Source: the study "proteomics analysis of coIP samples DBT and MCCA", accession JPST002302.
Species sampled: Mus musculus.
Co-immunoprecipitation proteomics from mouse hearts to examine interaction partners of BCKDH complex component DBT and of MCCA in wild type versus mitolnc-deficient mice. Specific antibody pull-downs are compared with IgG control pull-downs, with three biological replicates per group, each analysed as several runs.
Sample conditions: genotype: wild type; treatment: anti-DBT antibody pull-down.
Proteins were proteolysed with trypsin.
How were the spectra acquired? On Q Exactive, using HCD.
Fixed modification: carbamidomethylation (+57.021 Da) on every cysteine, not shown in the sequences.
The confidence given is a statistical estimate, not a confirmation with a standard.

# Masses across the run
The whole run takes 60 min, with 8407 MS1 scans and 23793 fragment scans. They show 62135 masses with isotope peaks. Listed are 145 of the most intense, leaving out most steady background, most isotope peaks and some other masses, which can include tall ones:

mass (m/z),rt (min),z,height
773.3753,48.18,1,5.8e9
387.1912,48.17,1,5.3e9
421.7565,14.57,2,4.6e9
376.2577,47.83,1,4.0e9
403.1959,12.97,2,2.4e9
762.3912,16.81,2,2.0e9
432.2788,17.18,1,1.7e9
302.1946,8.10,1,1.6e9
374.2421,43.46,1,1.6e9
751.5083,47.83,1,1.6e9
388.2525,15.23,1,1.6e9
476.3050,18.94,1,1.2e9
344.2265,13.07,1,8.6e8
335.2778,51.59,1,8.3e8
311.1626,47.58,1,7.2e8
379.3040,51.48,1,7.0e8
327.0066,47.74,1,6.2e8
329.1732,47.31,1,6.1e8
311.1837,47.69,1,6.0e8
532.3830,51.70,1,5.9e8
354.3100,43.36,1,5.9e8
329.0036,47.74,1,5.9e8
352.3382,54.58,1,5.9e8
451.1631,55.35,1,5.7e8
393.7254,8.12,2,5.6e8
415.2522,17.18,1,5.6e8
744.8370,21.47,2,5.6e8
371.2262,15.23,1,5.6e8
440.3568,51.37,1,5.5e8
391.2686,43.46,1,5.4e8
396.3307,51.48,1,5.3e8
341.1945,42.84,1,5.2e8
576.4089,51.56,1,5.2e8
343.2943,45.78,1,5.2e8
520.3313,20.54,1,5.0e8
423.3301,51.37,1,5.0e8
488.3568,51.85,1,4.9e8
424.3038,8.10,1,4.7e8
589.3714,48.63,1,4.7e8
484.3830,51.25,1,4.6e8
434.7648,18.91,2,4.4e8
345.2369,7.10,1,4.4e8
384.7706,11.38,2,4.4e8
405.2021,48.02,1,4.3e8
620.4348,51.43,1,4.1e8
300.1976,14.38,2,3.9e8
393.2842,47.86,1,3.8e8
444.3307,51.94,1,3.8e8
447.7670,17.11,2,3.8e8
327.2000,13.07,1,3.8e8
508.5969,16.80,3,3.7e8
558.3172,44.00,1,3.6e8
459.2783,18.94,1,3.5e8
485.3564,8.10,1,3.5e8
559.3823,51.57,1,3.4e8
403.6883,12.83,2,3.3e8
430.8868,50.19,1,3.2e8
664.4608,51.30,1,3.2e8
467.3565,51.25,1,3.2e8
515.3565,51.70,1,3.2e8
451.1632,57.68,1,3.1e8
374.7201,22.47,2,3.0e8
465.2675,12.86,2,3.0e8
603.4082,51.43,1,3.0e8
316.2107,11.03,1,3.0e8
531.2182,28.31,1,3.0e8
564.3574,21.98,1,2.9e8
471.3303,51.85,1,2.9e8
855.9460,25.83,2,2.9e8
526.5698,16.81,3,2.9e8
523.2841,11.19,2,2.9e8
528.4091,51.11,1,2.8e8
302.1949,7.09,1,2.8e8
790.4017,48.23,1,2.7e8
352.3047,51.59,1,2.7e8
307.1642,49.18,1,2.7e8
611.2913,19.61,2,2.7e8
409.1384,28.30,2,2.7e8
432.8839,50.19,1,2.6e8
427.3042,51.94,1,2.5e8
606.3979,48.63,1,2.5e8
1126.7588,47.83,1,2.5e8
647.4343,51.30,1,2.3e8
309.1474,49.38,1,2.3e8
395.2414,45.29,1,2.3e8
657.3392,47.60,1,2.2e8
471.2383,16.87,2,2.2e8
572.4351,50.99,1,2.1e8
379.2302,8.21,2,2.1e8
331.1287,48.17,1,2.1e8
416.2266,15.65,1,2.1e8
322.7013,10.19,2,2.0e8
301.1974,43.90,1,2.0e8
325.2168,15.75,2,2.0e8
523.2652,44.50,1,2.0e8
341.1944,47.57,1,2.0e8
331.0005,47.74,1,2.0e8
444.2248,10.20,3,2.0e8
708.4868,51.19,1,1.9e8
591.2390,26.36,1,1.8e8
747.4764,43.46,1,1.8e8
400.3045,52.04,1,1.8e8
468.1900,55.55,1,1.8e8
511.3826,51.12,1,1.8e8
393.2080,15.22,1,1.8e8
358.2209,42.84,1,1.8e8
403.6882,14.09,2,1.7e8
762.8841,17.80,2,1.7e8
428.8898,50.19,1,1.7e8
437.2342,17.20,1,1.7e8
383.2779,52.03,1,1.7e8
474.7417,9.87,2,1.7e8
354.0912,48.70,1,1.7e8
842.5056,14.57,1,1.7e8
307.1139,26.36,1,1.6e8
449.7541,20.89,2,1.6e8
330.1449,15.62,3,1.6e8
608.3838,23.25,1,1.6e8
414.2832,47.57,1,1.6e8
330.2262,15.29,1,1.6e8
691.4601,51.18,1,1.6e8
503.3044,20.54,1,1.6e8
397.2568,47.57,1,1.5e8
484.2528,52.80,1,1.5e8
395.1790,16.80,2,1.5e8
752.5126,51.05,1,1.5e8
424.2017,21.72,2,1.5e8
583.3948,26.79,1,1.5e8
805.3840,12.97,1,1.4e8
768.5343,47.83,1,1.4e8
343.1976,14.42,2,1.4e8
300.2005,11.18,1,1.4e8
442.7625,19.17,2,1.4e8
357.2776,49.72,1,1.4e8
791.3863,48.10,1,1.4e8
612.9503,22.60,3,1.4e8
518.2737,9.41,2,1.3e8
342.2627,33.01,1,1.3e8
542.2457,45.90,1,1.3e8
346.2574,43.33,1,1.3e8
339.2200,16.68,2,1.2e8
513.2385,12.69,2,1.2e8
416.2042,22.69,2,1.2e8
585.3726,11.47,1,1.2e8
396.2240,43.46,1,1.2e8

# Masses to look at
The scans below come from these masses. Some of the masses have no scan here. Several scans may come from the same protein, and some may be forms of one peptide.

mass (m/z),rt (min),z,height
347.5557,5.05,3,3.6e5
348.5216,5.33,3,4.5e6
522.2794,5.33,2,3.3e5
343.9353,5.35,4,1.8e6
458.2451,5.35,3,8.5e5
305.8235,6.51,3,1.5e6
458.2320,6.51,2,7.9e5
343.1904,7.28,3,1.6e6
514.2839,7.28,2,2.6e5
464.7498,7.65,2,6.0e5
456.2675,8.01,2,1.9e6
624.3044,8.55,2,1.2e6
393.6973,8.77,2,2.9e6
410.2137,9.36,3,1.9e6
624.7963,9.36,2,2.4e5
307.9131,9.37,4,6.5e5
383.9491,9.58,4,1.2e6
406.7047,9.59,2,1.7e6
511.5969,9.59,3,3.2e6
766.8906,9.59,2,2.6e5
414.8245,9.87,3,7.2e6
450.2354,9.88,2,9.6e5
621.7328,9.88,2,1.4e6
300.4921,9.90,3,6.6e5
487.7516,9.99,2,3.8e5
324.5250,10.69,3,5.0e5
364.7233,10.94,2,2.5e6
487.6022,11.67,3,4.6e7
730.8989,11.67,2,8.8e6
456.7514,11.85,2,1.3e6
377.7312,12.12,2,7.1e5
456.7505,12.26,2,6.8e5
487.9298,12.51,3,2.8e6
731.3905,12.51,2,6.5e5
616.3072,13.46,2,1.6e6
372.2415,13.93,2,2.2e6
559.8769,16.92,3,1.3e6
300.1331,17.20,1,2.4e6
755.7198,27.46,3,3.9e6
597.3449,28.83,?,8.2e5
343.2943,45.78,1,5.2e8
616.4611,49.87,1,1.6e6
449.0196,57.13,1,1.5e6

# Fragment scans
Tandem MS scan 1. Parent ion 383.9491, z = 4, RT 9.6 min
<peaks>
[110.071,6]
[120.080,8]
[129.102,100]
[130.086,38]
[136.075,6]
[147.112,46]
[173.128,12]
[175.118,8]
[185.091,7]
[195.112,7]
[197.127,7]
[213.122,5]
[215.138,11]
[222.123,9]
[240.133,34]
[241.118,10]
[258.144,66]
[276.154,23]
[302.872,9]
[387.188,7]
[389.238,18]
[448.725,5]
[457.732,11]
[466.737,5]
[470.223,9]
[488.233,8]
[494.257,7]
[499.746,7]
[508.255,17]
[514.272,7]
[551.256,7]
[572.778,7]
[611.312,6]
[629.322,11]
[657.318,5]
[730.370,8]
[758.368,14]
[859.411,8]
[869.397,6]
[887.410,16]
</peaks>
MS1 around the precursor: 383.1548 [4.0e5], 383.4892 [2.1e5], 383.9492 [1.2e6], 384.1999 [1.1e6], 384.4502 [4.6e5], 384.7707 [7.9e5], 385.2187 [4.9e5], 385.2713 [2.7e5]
Matches:
- KEETLREEELEK, probability 99%
From: Small ribosomal subunit protein mS25 (Mrps25, Q9D125)
Annotation: {"y1": 147.112, "y2": 276.154, "y3": 389.238, "y7++": 466.737, "b2": 258.144, "b3": 387.188, "b4": 488.233, "b8++": 508.255, "b9++": 572.778, "b10++": 629.322, "y1-H2O": 129.102, "y1-NH3": 130.086, "y7-H2O++": 457.732, "y8-H2O++": 514.272, "b2-H2O": 240.133, "b2-NH3": 241.118, "b3-H2O++": 185.091, "b4-H2O": 470.223, "b8-NH3++": 499.746, "int. TL-H2O": 197.127, "int. TL": 215.138}

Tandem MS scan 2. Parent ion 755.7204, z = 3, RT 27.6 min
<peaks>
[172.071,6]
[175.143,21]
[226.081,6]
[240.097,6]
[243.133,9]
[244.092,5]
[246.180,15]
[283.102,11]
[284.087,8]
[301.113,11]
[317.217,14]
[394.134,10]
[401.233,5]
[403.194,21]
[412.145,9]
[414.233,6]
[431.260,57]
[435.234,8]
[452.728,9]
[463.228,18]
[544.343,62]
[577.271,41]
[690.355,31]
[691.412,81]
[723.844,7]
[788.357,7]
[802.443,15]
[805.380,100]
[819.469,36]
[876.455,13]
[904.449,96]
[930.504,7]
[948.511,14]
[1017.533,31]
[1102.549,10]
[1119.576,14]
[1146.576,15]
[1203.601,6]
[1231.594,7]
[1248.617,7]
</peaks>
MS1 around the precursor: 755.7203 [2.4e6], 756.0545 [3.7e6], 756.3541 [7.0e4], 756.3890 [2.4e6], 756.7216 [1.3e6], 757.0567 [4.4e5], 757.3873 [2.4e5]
Matches: no reliable match

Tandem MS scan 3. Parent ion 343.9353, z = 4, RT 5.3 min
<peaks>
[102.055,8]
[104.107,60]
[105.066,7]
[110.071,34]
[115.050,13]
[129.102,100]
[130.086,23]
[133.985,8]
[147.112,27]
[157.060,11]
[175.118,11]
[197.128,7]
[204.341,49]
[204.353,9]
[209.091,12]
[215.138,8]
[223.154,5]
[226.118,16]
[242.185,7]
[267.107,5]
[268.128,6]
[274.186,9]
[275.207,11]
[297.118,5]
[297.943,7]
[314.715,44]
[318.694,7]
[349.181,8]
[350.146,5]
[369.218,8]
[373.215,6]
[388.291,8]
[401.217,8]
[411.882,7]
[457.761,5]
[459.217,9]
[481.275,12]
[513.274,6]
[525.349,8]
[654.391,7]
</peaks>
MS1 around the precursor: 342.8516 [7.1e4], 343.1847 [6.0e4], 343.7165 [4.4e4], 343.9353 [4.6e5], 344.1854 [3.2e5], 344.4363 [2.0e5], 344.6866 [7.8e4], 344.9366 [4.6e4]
Matches:
- SNKEIM[Oxidation]EHIKK, probability 99%
From: Small ribosomal subunit protein mS25 (Mrps25, Q9D125)
Annotation: {"y1": 147.112, "y2": 275.207, "y3": 388.291, "y4": 525.349, "y5": 654.391, "y6++": 401.217, "y7++": 457.761, "b4": 459.217, "y1-H2O": 129.102, "y1-NH3": 130.086, "y5-H2O++": 318.694, "y6-CH4SO++": 369.218, "y8-H2O++": 513.274, "imm. E": 102.055, "imm. H": 110.071}

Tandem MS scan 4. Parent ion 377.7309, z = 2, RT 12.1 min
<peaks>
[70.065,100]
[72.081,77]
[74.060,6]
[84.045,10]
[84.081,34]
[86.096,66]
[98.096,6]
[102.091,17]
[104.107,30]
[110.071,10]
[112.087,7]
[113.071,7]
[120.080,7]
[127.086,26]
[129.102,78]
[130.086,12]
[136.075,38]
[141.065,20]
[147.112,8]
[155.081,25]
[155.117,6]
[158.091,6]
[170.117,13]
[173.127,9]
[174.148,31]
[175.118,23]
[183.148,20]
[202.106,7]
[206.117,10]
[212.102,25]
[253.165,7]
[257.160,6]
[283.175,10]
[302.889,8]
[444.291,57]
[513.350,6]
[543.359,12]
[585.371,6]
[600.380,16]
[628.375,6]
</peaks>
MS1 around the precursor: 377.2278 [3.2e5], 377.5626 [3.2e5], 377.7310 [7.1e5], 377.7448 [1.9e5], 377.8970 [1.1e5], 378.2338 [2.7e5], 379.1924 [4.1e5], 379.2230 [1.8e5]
Matches:
- [Delta:H(2)C(2)]-AGGVGLVR, probability 85%
- something unlisted, probability 15%
From: UPF0598 protein C8orf82 homolog (Q8VE95)
Annotation: {"y1": 175.118, "y4": 444.291, "y5": 543.359, "y6": 600.380, "b2": 155.081, "b3": 212.102, "y1-NH3": 158.091, "y2-NH3": 257.160, "a1": 70.065, "a2": 127.086, "imm. V": 72.081, "imm. L/I": 86.096, "imm. R-NH3": 112.087}

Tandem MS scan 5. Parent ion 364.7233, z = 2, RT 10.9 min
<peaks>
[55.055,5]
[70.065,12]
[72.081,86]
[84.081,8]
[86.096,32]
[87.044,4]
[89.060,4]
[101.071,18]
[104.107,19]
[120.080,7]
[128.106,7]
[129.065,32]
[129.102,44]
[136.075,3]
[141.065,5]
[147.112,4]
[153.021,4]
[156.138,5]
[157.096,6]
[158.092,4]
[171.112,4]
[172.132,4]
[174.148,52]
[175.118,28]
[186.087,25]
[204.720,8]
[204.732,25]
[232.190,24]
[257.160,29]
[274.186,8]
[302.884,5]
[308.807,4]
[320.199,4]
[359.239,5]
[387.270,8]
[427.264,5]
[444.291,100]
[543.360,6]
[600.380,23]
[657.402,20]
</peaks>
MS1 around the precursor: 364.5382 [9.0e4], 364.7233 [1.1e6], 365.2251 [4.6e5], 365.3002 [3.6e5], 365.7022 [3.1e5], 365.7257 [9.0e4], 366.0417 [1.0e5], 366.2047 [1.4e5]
Relative to scan 4, this peptide measures about 26.02 Da lighter. Recurring here: scan 4's y1, y4, y5 and y6. Moved by the same mass: scan 4's b2 to 129.065, b3 to 186.087.
Matches:
- AGGVGLVR, probability 99%
From: UPF0598 protein C8orf82 homolog (Q8VE95)
Annotation: {"y1": 175.118, "y2": 274.186, "y3": 387.270, "y4": 444.291, "y5": 543.360, "y6": 600.380, "y7": 657.402, "b2": 129.065, "b3": 186.087, "y2-NH3": 257.160, "y4-NH3": 427.264, "a2": 101.071, "a3": 158.092, "int. GV-CO": 129.102, "int. GV": 157.096, "int. GL": 171.112, "imm. V": 72.081, "imm. L/I": 86.096}

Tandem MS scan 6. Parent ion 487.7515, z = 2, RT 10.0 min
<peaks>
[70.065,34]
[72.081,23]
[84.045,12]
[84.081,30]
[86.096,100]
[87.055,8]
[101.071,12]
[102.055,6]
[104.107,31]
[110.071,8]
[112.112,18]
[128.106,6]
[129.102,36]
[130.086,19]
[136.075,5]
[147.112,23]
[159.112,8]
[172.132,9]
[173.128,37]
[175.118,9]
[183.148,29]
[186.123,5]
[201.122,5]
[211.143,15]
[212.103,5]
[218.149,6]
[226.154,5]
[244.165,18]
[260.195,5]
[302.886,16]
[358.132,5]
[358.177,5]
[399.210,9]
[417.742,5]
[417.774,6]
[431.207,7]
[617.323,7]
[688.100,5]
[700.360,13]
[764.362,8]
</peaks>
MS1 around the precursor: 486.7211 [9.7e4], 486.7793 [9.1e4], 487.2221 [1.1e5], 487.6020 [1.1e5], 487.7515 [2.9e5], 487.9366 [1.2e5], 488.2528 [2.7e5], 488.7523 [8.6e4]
Matches:
- [Delta:H(2)C(2)]-LAM[Oxidation]ENNIK, probability 85%
- something unlisted, probability 15%
From: Lipoamide acyltransferase component of branched-chain alpha-keto acid dehydrogenase complex, mitochondrial (Dbt, P53395)
Annotation: {"y1": 147.112, "y2": 260.195, "y5": 617.323, "y6": 764.362, "b2": 211.143, "b3": 358.177, "y1-H2O": 129.102, "y1-NH3": 130.086, "y6-CH4SO": 700.360, "a1": 112.112, "a2": 183.148, "int. ENN": 358.132, "imm. E-H2O": 84.045, "imm. K-NH3": 84.081, "imm. L/I": 86.096, "imm. N": 87.055, "imm. E": 102.055}

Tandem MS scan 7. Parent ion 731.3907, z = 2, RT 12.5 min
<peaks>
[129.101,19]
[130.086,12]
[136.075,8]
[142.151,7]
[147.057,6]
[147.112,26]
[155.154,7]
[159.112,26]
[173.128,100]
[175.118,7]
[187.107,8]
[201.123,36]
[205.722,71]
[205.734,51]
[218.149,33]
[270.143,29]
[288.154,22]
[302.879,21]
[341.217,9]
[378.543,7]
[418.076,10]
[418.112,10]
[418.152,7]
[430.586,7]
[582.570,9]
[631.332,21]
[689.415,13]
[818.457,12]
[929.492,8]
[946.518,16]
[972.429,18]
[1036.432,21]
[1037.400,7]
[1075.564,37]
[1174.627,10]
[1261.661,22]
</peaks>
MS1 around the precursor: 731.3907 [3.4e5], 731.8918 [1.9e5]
Matches:
- SISVQ[Deamidated]QEKETIAK, probability 98%
From: ATP synthase peripheral stalk subunit b, mitochondrial (Atp5pb, Q9CQQ7)
Annotation: {"y1": 147.112, "y2": 218.149, "y6": 689.415, "y7": 818.457, "y8": 946.518, "y9": 1075.564, "y10": 1174.627, "y11": 1261.661, "y11++": 631.332, "b2": 201.123, "b3": 288.154, "y1-H2O": 129.101, "y1-NH3": 130.086, "y8-NH3": 929.492, "b3-H2O": 270.143, "a2": 173.128, "int. SV-CO": 159.112, "int. SV": 187.107}

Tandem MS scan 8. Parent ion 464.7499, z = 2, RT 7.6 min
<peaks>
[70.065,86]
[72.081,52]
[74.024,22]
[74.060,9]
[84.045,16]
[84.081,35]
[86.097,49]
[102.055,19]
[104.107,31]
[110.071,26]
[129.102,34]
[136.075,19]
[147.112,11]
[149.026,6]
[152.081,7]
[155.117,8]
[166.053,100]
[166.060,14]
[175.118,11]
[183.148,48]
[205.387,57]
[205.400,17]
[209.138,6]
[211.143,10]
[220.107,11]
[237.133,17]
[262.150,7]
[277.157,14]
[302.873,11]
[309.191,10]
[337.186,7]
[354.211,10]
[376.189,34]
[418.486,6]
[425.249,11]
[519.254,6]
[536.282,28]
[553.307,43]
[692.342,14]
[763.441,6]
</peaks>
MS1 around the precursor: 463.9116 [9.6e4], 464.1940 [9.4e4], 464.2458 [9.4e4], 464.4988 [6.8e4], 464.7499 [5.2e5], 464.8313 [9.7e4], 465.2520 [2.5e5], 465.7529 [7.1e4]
Matches:
- [Delta:H(2)C(2)]-KAQAQPIM[Oxidation], probability 80%
- something unlisted, probability 20%
From: ATP synthase peripheral stalk subunit b, mitochondrial (Atp5pb, Q9CQQ7), if the peptide is right
Annotation: {"y1": 166.053, "y3": 376.189, "b1": 155.117, "b3": 354.211, "b4": 425.249, "b5": 553.307, "b5++": 277.157, "b7": 763.441, "y1-CH4SO": 102.055, "b3-NH3": 337.186, "b5-NH3": 536.282, "int. PI-CO": 183.148, "int. PI": 211.143, "imm. P": 70.065, "imm. Q-NH3": 84.045, "imm. K-NH3": 84.081, "imm. L/I": 86.097}

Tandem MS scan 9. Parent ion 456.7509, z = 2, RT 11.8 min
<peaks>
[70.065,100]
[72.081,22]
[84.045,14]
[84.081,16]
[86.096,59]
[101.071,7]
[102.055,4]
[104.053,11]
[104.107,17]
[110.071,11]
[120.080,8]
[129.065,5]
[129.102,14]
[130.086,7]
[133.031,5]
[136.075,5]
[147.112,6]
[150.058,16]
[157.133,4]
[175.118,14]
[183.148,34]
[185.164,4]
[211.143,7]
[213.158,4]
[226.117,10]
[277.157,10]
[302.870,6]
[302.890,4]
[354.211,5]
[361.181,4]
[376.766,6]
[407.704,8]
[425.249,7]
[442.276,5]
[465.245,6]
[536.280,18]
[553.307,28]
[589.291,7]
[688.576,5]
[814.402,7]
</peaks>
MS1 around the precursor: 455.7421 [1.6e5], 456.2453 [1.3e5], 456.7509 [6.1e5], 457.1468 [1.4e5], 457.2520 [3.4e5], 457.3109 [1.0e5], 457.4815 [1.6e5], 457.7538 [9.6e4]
Matches: none found

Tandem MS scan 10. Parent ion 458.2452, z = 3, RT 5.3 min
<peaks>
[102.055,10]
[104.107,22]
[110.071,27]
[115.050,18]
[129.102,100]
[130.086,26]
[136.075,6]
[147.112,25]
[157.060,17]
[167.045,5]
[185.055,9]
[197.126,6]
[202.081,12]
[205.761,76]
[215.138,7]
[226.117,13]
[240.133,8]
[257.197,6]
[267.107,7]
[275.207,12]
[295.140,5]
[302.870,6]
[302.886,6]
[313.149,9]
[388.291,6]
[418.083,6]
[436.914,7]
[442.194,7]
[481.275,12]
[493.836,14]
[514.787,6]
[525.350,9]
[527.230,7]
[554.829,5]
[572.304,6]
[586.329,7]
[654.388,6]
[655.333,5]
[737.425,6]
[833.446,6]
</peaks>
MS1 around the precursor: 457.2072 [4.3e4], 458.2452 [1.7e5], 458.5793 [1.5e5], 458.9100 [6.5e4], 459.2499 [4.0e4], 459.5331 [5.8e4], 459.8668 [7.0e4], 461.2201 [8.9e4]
The same neutral mass as scan 3, at another charge and at about the same time. Recurring here: scan 3's y1, y2, y3, y4 and y5.
Matches:
- SNKEIM[Oxidation]EHIKK, probability 99%
From: Small ribosomal subunit protein mS25 (Mrps25, Q9D125)
Annotation: {"y1": 147.112, "y2": 275.207, "y3": 388.291, "y4": 525.350, "y5": 654.388, "y9++": 586.329, "b2": 202.081, "b5": 572.304, "y1-H2O": 129.102, "y1-NH3": 130.086, "y2-H2O": 257.197, "y6-CH4SO": 737.425, "b2-NH3": 185.055, "b3-NH3": 313.149, "b4-NH3": 442.194, "p-CH4SO+++": 436.914, "int. IM[Oxidation]EH": 527.230, "imm. E": 102.055, "imm. H": 110.071}

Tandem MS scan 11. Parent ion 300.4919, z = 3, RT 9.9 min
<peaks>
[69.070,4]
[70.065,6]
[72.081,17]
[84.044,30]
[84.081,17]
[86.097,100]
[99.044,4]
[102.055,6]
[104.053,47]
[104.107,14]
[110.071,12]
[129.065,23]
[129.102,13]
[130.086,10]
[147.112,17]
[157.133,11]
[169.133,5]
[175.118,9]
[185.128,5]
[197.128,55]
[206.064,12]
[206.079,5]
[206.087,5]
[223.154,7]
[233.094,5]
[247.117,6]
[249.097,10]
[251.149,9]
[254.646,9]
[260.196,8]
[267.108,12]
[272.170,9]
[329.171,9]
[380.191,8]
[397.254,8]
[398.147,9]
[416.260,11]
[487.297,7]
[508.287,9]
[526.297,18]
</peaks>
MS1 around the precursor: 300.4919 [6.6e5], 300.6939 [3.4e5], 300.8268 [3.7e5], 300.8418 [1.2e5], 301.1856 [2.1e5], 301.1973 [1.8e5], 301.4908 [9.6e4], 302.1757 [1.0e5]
Matches:
- EIMEHIK, probability 99%
From: Small ribosomal subunit protein mS25 (Mrps25, Q9D125) (or a close relative)
Annotation: {"y1": 147.112, "y2": 260.196, "y3": 397.254, "y4": 526.297, "y5++": 329.171, "y1-H2O": 129.102, "y1-NH3": 130.086, "y4-H2O": 508.287, "y4-H2O++": 254.646, "a1": 102.055, "int. HI-CO": 223.154, "int. EH-H2O": 249.097, "int. HI": 251.149, "int. EH": 267.108, "int. EHI": 380.191, "int. MEH": 398.147, "imm. E-H2O": 84.044, "imm. K-NH3": 84.081, "imm. L/I": 86.097, "imm. M": 104.053, "imm. H": 110.071}

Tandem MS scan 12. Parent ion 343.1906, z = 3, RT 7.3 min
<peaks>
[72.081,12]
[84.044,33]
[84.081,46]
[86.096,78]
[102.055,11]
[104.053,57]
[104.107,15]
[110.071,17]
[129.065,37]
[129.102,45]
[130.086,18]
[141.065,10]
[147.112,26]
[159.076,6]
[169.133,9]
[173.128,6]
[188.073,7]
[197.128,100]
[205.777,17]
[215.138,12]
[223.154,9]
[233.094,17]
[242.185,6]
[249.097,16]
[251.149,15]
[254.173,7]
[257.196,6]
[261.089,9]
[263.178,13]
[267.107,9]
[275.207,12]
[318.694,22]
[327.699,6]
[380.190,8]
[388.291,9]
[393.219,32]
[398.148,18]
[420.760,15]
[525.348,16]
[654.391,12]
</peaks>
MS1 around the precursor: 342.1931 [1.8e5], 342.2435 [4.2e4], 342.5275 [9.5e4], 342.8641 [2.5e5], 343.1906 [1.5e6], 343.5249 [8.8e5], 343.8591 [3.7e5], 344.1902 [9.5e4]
Relative to scan 11, the neutral mass is about 128.10 Da heavier. Shared peaks include that scan's y1. Moved by the same mass, divided by the ion's charge: that scan's y2 to 388.291 (y3 here), y3 to 525.348 (y4 here), y4 to 654.391 (y5 here), y5++ to 393.219 (y6++ here).
Matches:
- EIMEHIKK, probability 99%
From: Small ribosomal subunit protein mS25 (Mrps25, Q9D125)
Annotation: {"y1": 147.112, "y2": 275.207, "y3": 388.291, "y4": 525.348, "y4++": 263.178, "y5": 654.391, "y5++": 327.699, "y6++": 393.219, "y1-H2O": 129.102, "y1-NH3": 130.086, "y2-H2O": 257.196, "y5-H2O++": 318.694, "a1": 102.055, "a2": 215.138, "int. HI-CO": 223.154, "int. ME-CO": 233.094, "int. IK": 242.185, "int. EH-H2O": 249.097, "int. HI": 251.149, "int. ME": 261.089, "int. EH": 267.107, "int. EHI": 380.190, "int. MEH": 398.148, "imm. E-H2O": 84.044, "imm. K-NH3": 84.081, "imm. L/I": 86.096, "imm. M": 104.053, "imm. H": 110.071}

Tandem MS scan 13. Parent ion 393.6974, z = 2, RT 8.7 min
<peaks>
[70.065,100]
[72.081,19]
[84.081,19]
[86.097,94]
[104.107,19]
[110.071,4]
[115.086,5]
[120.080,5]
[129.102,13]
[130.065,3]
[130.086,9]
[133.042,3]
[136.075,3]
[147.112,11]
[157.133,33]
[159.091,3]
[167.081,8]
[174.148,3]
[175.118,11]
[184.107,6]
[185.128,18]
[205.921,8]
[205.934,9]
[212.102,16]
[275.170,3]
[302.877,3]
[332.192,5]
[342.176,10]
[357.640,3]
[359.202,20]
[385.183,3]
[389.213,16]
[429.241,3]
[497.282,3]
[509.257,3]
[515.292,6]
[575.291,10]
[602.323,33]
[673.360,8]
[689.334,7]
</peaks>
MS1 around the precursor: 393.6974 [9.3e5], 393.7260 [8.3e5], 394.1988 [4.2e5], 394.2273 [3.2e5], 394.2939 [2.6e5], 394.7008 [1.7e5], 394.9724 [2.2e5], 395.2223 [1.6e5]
Matches:
- PNWGGGAK, probability 99%
From: Cysteine and glycine-rich protein 3 (Csrp3, P50462)
Annotation: {"y1": 147.112, "y3": 275.170, "y4": 332.192, "y5": 389.213, "y6": 575.291, "y7": 689.334, "b2": 212.102, "y1-H2O": 129.102, "y1-NH3": 130.086, "a2": 184.107, "p-NH3++": 385.183, "imm. P": 70.065, "imm. K-NH3": 84.081, "imm. W": 159.091}

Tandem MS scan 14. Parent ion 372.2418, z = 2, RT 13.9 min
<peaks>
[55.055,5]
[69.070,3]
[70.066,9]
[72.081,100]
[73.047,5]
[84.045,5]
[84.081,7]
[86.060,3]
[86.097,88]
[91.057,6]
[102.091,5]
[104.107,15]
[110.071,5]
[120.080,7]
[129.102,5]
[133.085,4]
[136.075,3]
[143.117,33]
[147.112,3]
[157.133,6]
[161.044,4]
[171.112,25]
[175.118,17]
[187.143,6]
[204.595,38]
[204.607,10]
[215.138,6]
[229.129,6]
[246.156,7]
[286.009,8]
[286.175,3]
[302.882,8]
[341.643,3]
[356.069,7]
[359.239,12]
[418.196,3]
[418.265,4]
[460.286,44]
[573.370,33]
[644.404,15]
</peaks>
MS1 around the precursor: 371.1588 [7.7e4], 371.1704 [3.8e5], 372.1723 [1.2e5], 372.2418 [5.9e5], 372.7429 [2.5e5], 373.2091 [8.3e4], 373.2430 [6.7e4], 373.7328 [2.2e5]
Matches:
- VALTLAR, probability 99%
From: E3 SUMO-protein ligase ZNF451 (Znf451, Q8C0P7) (or a close relative)
Annotation: {"y1": 175.118, "y2": 246.156, "y3": 359.239, "y4": 460.286, "y5": 573.370, "y6": 644.404, "b2": 171.112, "y2-NH3": 229.129, "a2": 143.117, "int. LT-CO": 187.143, "int. LT": 215.138, "int. ALT": 286.175, "imm. V": 72.081, "imm. L/I": 86.097}

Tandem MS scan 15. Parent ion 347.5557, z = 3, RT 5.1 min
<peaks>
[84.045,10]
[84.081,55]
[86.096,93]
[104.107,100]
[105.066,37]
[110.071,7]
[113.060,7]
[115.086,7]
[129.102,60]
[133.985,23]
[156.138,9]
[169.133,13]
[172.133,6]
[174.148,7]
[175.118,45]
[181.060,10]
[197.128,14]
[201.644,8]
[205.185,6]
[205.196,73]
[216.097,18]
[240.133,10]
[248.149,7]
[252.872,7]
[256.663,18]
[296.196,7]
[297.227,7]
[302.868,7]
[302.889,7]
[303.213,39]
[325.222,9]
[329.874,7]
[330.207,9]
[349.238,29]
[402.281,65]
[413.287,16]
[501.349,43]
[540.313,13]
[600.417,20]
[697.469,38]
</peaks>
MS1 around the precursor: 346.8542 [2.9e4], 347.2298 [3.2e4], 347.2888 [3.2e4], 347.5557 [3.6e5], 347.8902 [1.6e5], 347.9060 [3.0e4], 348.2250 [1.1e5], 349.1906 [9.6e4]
Matches:
- SQKPVVVKR, probability 99%
From: Large ribosomal subunit protein eL28 (Rpl28, P41105)
Annotation: {"y1": 175.118, "y2": 303.213, "y3": 402.281, "y3++": 201.644, "y4": 501.349, "y5": 600.417, "y6": 697.469, "y6++": 349.238, "y7++": 413.287, "b2": 216.097, "b5": 540.313, "int. PVV": 296.196, "int. KPV": 325.222, "imm. Q-NH3": 84.045, "imm. K-NH3": 84.081}

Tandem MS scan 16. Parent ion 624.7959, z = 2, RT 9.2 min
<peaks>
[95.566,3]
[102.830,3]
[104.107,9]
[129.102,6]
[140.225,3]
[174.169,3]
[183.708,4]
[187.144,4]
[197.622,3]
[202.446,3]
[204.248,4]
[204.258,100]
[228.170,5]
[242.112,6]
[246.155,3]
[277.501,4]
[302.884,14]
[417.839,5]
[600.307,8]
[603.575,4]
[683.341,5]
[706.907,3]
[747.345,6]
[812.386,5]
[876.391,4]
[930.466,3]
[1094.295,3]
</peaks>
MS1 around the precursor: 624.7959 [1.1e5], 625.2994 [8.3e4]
Matches:
- ASTIEM[Oxidation]PQQ[Deamidated]AR, probability 45%
- ASTIEM[Oxidation]PQ[Deamidated]QAR, probability 40%
- something unlisted, probability 15%
The site of the modification is ambiguous.
From: Phospholamban (Pln, P61014)
Annotation (first sequence): {"y2": 246.155, "y5": 600.307, "y6": 747.345, "y7": 876.391, "y7-CH4SO": 812.386, "b3-H2O": 242.112}

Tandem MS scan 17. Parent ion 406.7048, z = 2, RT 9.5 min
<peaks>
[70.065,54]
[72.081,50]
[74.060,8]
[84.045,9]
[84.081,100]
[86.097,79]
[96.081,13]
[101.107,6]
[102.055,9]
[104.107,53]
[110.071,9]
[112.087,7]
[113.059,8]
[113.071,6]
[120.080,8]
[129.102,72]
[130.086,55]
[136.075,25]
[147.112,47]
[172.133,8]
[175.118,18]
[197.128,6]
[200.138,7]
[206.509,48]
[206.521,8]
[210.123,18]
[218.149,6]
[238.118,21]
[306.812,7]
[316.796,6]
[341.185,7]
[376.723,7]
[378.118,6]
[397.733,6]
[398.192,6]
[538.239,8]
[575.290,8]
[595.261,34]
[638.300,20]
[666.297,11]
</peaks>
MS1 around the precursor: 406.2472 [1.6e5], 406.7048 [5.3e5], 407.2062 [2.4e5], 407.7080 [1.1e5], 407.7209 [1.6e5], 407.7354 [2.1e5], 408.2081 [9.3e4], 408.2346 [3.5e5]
Relative to scan 13, this peptide measures about 26.01 Da heavier. The peaks in common include that scan's y1 and y6. Moved by the same mass: scan 13's b2 to 238.118.
Matches:
- [Delta:H(2)C(2)]-PNWGGGAK, probability 90%
From: Cysteine and glycine-rich protein 3 (Csrp3, P50462)
Annotation: {"y1": 147.112, "y2": 218.149, "y6": 575.290, "b2": 238.118, "b5": 538.239, "b6": 595.261, "b7": 666.297, "y1-H2O": 129.102, "y1-NH3": 130.086, "y2-H2O": 200.138, "a1": 96.081, "a2": 210.123, "a7": 638.300, "p-NH3++": 398.192, "imm. P": 70.065, "imm. K-NH3": 84.081, "imm. K": 101.107}

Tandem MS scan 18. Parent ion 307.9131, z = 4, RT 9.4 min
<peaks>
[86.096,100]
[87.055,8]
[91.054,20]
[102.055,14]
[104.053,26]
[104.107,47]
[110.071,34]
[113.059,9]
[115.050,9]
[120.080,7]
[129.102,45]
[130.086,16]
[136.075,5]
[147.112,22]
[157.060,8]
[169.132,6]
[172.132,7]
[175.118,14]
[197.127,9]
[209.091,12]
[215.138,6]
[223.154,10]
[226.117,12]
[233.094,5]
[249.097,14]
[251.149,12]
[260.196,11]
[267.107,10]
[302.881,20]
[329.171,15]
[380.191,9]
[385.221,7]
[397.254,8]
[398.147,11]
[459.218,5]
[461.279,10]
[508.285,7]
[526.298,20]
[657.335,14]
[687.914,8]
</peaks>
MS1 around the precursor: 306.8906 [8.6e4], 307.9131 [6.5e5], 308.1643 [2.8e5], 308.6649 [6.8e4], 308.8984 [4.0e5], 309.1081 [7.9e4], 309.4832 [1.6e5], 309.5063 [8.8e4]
Relative to scan 11, the neutral mass is about 329.17 Da heavier. Shared peaks include that scan's y1, y2, y3, y4 and y5++.
Matches:
- SNKEIMEHIK, probability 99%
From: Small ribosomal subunit protein mS25 (Mrps25, Q9D125)
Annotation: {"y1": 147.112, "y2": 260.196, "y3": 397.254, "y4": 526.298, "y5": 657.335, "y5++": 329.171, "b4": 459.218, "y1-H2O": 129.102, "y1-NH3": 130.086, "y4-H2O": 508.285, "int. HI-CO": 223.154, "int. EH-H2O": 249.097, "int. HI": 251.149, "int. EH": 267.107, "int. EHI": 380.191, "int. MEH": 398.147, "imm. L/I": 86.096, "imm. N": 87.055, "imm. E": 102.055, "imm. M": 104.053, "imm. H": 110.071}

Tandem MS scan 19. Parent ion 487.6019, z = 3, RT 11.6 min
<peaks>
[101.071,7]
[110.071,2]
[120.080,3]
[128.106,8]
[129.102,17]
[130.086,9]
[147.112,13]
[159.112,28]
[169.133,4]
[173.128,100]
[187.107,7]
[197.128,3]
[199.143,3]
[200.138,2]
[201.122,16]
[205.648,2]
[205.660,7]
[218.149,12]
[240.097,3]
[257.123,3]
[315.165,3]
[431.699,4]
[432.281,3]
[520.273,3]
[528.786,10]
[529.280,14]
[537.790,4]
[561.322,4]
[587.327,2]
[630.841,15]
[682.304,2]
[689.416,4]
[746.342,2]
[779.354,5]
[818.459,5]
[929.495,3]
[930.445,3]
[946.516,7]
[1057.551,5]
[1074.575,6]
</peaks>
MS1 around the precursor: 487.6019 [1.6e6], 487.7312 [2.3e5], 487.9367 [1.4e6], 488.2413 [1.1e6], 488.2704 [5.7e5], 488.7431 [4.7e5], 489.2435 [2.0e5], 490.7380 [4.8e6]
Relative to scan 7, the neutral mass is about 0.98 Da lighter. The peaks in common include that scan's b2, y1, y2, y6, y7 and y8. Shifted by that mass, divided by the ion's charge: that scan's y9 to 1074.575, y11++ to 630.841.
Matches:
- SISVQQEKETIAK, probability 99%
From: ATP synthase peripheral stalk subunit b, mitochondrial (Atp5pb, Q9CQQ7)
Annotation: {"y1": 147.112, "y2": 218.149, "y4": 432.281, "y5": 561.322, "y6": 689.416, "y7": 818.459, "y8": 946.516, "y9": 1074.575, "y9++": 537.790, "y10++": 587.327, "y11++": 630.841, "b2": 201.122, "y1-H2O": 129.102, "y1-NH3": 130.086, "y2-H2O": 200.138, "y8-NH3": 929.495, "y9-NH3": 1057.551, "y9-H2O++": 528.786, "y9-NH3++": 529.280, "a2": 173.128, "int. SV-CO": 159.112, "int. SV": 187.107, "int. QQ": 257.123, "int. SVQ": 315.165, "imm. Q": 101.071}

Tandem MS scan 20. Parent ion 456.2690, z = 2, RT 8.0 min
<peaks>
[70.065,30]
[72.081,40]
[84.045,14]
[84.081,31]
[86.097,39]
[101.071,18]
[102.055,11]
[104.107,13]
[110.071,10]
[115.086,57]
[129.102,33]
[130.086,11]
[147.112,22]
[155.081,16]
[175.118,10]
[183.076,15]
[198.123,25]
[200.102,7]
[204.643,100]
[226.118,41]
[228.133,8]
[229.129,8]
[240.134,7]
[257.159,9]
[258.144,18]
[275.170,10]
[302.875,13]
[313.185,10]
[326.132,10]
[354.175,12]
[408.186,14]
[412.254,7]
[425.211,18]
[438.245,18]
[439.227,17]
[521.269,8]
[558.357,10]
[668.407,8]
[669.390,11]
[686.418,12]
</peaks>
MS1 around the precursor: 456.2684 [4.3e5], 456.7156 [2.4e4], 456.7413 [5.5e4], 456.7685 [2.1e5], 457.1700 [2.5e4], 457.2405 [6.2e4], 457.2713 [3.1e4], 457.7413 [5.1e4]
Matches:
- [Delta:H(2)C(2)]-AQQALVQK, probability 85%
- something unlisted, probability 15%
From: ATP synthase peripheral stalk subunit b, mitochondrial (Atp5pb, Q9CQQ7)
Annotation: {"y1": 147.112, "y2": 275.170, "y5": 558.357, "y6": 686.418, "b2": 226.118, "b3": 354.175, "b4": 425.211, "y1-H2O": 129.102, "y1-NH3": 130.086, "y2-H2O": 257.159, "y2-NH3": 258.144, "y6-NH3": 669.390, "b4-NH3": 408.186, "b5-NH3": 521.269, "a1": 70.065, "a2": 198.123, "int. QA": 200.102, "int. VQ": 228.133, "int. QAL": 313.185, "int. QALV": 412.254, "imm. V": 72.081, "imm. Q-NH3": 84.045, "imm. K-NH3": 84.081, "imm. L/I": 86.097, "imm. Q": 101.071}

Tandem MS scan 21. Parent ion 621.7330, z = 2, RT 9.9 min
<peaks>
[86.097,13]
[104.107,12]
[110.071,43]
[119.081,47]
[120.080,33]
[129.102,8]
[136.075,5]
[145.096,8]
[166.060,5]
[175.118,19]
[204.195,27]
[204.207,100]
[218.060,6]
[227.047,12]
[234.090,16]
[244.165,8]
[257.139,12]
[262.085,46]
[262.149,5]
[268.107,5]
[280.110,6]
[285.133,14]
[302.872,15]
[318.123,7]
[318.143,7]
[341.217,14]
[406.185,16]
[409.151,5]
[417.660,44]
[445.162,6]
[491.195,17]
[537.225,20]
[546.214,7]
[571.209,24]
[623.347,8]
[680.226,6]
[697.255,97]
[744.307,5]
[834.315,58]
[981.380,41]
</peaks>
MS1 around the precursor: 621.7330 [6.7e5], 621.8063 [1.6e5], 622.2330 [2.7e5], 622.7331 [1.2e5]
Matches:
- TCFHCMACR, probability 99%
From: Cysteine and glycine-rich protein 3 (Csrp3, P50462)
Annotation: {"y1": 175.118, "y3": 406.185, "y4": 537.225, "y5": 697.255, "y6": 834.315, "y6++": 417.660, "y7": 981.380, "y7++": 491.195, "y8++": 571.209, "b2": 262.085, "b3": 409.151, "b4": 546.214, "y2-NH3": 318.123, "y5-NH3": 680.226, "a2": 234.090, "int. FH-CO": 257.139, "int. FH": 285.133, "int. CFH": 445.162, "imm. H": 110.071, "imm. F": 120.080}

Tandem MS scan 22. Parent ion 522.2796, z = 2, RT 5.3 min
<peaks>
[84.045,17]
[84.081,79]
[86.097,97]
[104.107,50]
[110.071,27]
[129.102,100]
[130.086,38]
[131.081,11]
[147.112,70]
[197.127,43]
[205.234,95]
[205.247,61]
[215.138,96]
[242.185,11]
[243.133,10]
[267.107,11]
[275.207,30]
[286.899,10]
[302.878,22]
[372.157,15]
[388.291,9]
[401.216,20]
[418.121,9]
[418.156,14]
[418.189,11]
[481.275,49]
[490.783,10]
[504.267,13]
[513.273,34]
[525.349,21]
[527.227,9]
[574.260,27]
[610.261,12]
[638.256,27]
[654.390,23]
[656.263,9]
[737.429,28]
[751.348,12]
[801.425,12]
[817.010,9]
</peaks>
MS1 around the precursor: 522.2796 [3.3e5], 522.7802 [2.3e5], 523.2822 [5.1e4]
Against scan 12, this peptide measures about 15.99 Da heavier. Shared peaks include that scan's y1, y2, y3, y4 and y5. Shifted by that mass, divided by the ion's charge: scan 12's y6++ to 401.216.
Matches:
- EIM[Oxidation]EHIKK, probability 99%
From: Small ribosomal subunit protein mS25 (Mrps25, Q9D125)
Annotation: {"y1": 147.112, "y2": 275.207, "y3": 388.291, "y4": 525.349, "y5": 654.390, "y6": 801.425, "y6++": 401.216, "b2": 243.133, "b5": 656.263, "y1-H2O": 129.102, "y1-NH3": 130.086, "y6-CH4SO": 737.429, "b3-H2O": 372.157, "b5-H2O": 638.256, "b6-H2O": 751.348, "a2": 215.138, "p-H2O++": 513.273, "int. IK": 242.185, "int. EH": 267.107, "int. IM[Oxidation]EH": 527.227, "imm. E-H2O": 84.045, "imm. K-NH3": 84.081, "imm. L/I": 86.097, "imm. H": 110.071}

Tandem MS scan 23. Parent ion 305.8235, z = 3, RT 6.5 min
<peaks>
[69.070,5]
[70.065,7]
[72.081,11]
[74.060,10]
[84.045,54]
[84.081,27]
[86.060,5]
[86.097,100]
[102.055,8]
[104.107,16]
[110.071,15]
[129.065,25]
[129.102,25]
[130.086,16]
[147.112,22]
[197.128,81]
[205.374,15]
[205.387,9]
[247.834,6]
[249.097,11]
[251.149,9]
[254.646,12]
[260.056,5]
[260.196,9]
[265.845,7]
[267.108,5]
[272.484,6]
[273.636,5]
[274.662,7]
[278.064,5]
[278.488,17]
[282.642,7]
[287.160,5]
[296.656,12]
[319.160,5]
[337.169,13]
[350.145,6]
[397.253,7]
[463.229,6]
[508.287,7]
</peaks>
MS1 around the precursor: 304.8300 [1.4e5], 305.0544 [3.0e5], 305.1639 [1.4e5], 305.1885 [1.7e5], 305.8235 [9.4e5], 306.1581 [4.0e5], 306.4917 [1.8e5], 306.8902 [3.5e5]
Compared with scan 11, this peptide measures about 15.99 Da heavier. Recurring here: scan 11's y1, y2 and y3. Moved by the same mass, divided by the ion's charge: that scan's y5++ to 337.169.
Matches:
- EIM[Oxidation]EHIK, probability 98%
From: Small ribosomal subunit protein mS25 (Mrps25, Q9D125) (or a close relative)
Annotation: {"y1": 147.112, "y1++": 74.060, "y2": 260.196, "y3": 397.253, "y5++": 337.169, "y1-H2O": 129.102, "y1-NH3": 130.086, "y4-H2O": 508.287, "y4-H2O++": 254.646, "a1": 102.055, "imm. E-H2O": 84.045, "imm. K-NH3": 84.081, "imm. L/I": 86.097, "imm. H": 110.071}

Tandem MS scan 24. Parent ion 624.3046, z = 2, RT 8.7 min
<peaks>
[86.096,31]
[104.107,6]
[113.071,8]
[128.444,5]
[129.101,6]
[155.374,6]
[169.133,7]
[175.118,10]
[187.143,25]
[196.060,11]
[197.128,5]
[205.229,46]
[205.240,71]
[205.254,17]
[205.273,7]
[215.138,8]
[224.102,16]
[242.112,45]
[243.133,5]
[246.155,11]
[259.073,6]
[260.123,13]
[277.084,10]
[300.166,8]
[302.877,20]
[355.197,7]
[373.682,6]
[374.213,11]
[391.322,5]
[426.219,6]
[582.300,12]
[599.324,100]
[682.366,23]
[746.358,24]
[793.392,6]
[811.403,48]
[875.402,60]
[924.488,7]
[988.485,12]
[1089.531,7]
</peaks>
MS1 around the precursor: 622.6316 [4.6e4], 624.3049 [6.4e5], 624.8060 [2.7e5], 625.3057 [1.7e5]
Matches:
- ASTIEM[Oxidation]PQQAR, probability 99%
From: Phospholamban (Pln, P61014)
Annotation: {"y1": 175.118, "y2": 246.155, "y3": 374.213, "y5": 599.324, "y5++": 300.166, "y6": 746.358, "y6++": 373.682, "y7": 875.402, "y8": 988.485, "y9": 1089.531, "b3": 260.123, "y5-NH3": 582.300, "y7-CH4SO": 811.403, "y8-CH4SO": 924.488, "b3-H2O": 242.112, "b4-H2O": 355.197, "int. TI-CO": 187.143, "int. TI-H2O": 197.128, "int. TI": 215.138, "int. IE": 243.133, "int. EM[Oxidation]-H2O": 259.073, "int. EM[Oxidation]": 277.084, "imm. L/I": 86.096}

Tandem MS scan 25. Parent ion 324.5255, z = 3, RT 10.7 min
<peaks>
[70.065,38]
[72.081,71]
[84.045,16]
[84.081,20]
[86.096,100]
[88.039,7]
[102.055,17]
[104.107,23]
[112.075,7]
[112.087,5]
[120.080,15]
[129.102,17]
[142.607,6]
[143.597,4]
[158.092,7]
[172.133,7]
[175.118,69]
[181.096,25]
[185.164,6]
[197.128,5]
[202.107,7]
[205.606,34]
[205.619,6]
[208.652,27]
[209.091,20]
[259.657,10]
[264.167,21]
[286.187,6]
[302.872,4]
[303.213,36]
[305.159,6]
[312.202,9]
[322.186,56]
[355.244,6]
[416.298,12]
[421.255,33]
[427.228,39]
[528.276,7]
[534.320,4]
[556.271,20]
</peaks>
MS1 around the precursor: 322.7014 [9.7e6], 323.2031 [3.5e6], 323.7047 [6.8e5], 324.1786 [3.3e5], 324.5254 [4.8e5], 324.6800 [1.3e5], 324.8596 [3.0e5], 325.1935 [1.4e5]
Matches:
- [Acetyl]-RLDELKR, probability 80%
- something unlisted, probability 20%
From: ATP synthase F(0) complex subunit e, mitochondrial (Atp5me, Q06185) (or a close relative), if the peptide is right
Annotation: {"y1": 175.118, "y2": 303.213, "y3": 416.298, "y3++": 208.652, "b2": 312.202, "b3": 427.228, "b4": 556.271, "y1-NH3": 158.092, "y2-NH3": 286.187, "y2-NH3++": 143.597, "y4-H2O++": 264.167, "b3-NH3++": 205.606, "a4": 528.276, "imm. E-H2O": 84.045, "imm. K-NH3": 84.081, "imm. L/I": 86.096, "imm. D": 88.039, "imm. E": 102.055, "imm. R-NH3": 112.087}

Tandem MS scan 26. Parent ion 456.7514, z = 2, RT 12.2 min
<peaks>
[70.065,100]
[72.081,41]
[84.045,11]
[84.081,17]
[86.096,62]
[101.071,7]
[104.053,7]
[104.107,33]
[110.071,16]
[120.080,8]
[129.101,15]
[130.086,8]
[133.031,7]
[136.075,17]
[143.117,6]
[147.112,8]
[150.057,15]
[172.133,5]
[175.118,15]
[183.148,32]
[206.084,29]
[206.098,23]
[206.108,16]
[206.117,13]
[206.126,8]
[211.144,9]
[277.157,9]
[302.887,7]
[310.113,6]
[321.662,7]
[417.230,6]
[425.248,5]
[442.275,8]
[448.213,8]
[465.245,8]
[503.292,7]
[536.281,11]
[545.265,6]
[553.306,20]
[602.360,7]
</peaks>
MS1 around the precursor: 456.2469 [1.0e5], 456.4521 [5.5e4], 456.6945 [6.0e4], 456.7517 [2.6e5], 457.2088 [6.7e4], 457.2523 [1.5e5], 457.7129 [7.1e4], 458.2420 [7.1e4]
Matches: unassigned

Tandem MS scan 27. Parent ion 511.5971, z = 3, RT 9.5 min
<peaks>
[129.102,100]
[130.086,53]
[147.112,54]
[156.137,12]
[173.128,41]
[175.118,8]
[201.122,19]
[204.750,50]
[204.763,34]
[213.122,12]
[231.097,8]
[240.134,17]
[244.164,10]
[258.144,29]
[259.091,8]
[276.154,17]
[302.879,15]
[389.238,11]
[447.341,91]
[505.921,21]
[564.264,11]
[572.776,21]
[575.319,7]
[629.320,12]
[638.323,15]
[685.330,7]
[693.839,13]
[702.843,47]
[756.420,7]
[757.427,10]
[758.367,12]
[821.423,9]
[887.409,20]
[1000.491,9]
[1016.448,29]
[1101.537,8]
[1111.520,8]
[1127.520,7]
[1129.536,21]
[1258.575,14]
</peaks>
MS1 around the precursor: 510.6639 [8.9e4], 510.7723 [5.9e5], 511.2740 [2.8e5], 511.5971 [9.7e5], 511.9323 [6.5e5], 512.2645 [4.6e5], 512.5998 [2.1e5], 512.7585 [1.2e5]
Same neutral mass as scan 1, at another charge and at about the same time. Shared peaks include that scan's b2, b9++, b10++, y1, y2 and y3.
Matches:
- KEETLREEELEK, probability 99%
From: Small ribosomal subunit protein mS25 (Mrps25, Q9D125)
Annotation: {"y1": 147.112, "y2": 276.154, "y3": 389.238, "y10++": 638.323, "y11++": 702.843, "b2": 258.144, "b9++": 572.776, "b10++": 629.320, "b11++": 693.839, "y1-H2O": 129.102, "y1-NH3": 130.086, "b2-H2O": 240.134, "b9-NH3": 1127.520, "b9-NH3++": 564.264, "b11-NH3++": 685.330, "p-NH3+++": 505.921}

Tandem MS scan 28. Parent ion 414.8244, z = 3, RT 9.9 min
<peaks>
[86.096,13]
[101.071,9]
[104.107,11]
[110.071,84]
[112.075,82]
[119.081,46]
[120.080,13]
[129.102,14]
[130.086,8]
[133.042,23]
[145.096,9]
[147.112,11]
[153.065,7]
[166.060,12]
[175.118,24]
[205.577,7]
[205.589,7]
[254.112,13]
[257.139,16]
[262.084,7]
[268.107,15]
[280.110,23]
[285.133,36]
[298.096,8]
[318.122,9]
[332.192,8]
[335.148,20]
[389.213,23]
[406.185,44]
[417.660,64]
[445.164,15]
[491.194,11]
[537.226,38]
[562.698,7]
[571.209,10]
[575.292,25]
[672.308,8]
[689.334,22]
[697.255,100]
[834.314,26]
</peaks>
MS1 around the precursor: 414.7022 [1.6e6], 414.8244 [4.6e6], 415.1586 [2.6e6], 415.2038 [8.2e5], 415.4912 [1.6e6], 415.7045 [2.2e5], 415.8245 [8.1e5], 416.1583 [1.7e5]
The same neutral mass as scan 21, in a different charge state and at about the same time. Recurring here: scan 21's y1, y3, y4, y5, y6, y6++, y7++ and y8++.
Matches:
- TCFHCMACR, probability 99%
From: Cysteine and glycine-rich protein 3 (Csrp3, P50462)
Annotation: {"y1": 175.118, "y2": 335.148, "y3": 406.185, "y4": 537.226, "y5": 697.255, "y6": 834.314, "y6++": 417.660, "y7++": 491.194, "y8++": 571.209, "b2": 262.084, "y2-NH3": 318.122, "y8-NH3++": 562.698, "int. FH-CO": 257.139, "int. FH": 285.133, "int. HC": 298.096, "int. CFH": 445.164, "imm. H": 110.071, "imm. F": 120.080, "imm. C(cam)": 133.042}

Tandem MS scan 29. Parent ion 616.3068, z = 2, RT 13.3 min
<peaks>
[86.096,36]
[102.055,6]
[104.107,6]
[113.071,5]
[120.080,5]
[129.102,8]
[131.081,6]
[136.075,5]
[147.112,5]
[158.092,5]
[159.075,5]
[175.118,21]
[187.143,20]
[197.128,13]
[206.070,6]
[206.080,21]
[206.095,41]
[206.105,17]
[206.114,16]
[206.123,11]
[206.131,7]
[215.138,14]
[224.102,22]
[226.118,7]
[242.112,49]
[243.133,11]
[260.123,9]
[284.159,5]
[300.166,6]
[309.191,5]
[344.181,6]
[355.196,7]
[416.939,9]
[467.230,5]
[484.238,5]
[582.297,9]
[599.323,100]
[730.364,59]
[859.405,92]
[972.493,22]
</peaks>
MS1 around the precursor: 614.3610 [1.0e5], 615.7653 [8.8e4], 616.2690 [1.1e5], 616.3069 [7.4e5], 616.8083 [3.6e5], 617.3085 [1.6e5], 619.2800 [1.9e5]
Against scan 24, the neutral mass is about 16.00 Da lighter. The peaks in common include that scan's b3, y1, y5 and y5++. Shifted by that mass: scan 24's y6 to 730.364, y7 to 859.405, y8 to 972.493.
Matches:
- ASTIEMPQQAR, probability 99%
From: Phospholamban (Pln, P61014)
Annotation: {"y1": 175.118, "y5": 599.323, "y5++": 300.166, "y6": 730.364, "y7": 859.405, "y8": 972.493, "b2": 159.075, "b3": 260.123, "y1-NH3": 158.092, "y5-NH3": 582.297, "b3-H2O": 242.112, "b4-H2O": 355.196, "b5-H2O": 484.238, "a2": 131.081, "int. TI-CO": 187.143, "int. TI-H2O": 197.128, "int. TI": 215.138, "int. PQ": 226.118, "int. IE": 243.133, "int. TIE": 344.181, "imm. L/I": 86.096, "imm. E": 102.055}

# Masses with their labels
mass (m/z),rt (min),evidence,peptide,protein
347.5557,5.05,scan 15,SQKPVVVKR,Rpl28
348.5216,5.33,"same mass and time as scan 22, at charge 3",EIM[Oxidation]EHIKK,Mrps25
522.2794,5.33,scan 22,EIM[Oxidation]EHIKK,Mrps25
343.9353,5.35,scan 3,SNKEIM[Oxidation]EHIKK,Mrps25
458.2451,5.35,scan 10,SNKEIM[Oxidation]EHIKK,Mrps25
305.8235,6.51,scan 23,EIM[Oxidation]EHIK,Mrps25 (or a close relative)
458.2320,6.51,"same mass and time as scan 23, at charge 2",EIM[Oxidation]EHIK,Mrps25 (or a close relative)
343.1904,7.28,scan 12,EIMEHIKK,Mrps25
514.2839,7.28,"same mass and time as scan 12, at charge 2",EIMEHIKK,Mrps25
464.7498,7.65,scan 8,[Delta:H(2)C(2)]-KAQAQPIM[Oxidation] (uncertain),"Atp5pb, if the peptide is right"
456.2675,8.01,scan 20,[Delta:H(2)C(2)]-AQQALVQK,Atp5pb
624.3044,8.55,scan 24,ASTIEM[Oxidation]PQQAR,Pln
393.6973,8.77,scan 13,PNWGGGAK,Csrp3
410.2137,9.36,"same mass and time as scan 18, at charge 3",SNKEIMEHIK,Mrps25
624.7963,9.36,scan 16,ASTIEM[Oxidation]PQQ[Deamidated]AR (site uncertain),Pln
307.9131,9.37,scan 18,SNKEIMEHIK,Mrps25
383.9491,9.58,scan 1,KEETLREEELEK,Mrps25
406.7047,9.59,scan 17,[Delta:H(2)C(2)]-PNWGGGAK,Csrp3
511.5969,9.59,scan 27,KEETLREEELEK,Mrps25
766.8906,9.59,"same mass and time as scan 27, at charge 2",KEETLREEELEK,Mrps25
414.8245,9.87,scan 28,TCFHCMACR,Csrp3
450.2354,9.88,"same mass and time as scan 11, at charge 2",EIMEHIK,Mrps25 (or a close relative)
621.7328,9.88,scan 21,TCFHCMACR,Csrp3
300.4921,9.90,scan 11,EIMEHIK,Mrps25 (or a close relative)
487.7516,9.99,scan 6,[Delta:H(2)C(2)]-LAM[Oxidation]ENNIK,Dbt
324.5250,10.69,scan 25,[Acetyl]-RLDELKR (uncertain),"Atp5me (or a close relative), if the peptide is right"
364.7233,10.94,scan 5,AGGVGLVR,UPF0598 protein C8orf82 homolog (Q8VE95)
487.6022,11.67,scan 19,SISVQQEKETIAK,Atp5pb
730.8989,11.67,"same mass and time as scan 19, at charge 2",SISVQQEKETIAK,Atp5pb
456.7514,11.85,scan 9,unassigned,-
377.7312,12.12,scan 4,[Delta:H(2)C(2)]-AGGVGLVR,UPF0598 protein C8orf82 homolog (Q8VE95)
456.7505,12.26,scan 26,unassigned,-
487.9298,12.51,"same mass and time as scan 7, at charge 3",SISVQ[Deamidated]QEKETIAK,Atp5pb
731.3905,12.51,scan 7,SISVQ[Deamidated]QEKETIAK,Atp5pb
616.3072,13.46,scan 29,ASTIEMPQQAR,Pln
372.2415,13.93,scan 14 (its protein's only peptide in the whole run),VALTLAR,Znf451 (or a close relative) (rests on one peptide)
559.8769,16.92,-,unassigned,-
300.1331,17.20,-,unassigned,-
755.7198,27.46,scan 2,unassigned,-
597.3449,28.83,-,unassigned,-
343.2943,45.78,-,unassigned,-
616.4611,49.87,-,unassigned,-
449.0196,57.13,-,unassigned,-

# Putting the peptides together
- Scans 1, 3, 10, 11, 12, 18, 22, 23 and 27: 5 peptides of Small ribosomal subunit protein mS25 (Mrps25, Q9D125). These scans cover residues 94-104 and 109-120 of its 171 residues. 1 of the peptides could also come from a close relative.
- Scans 7, 19 and 20: 2 peptides of ATP synthase peripheral stalk subunit b, mitochondrial (Atp5pb, Q9CQQ7). These scans cover residues 155-162 and 226-238 of its 256 residues. Scan 8 may belong here too.
- Scans 13, 17, 21 and 28: 2 peptides of Cysteine and glycine-rich protein 3 (Csrp3, P50462). These scans cover residues 2-9 and 33-41 of its 194 residues.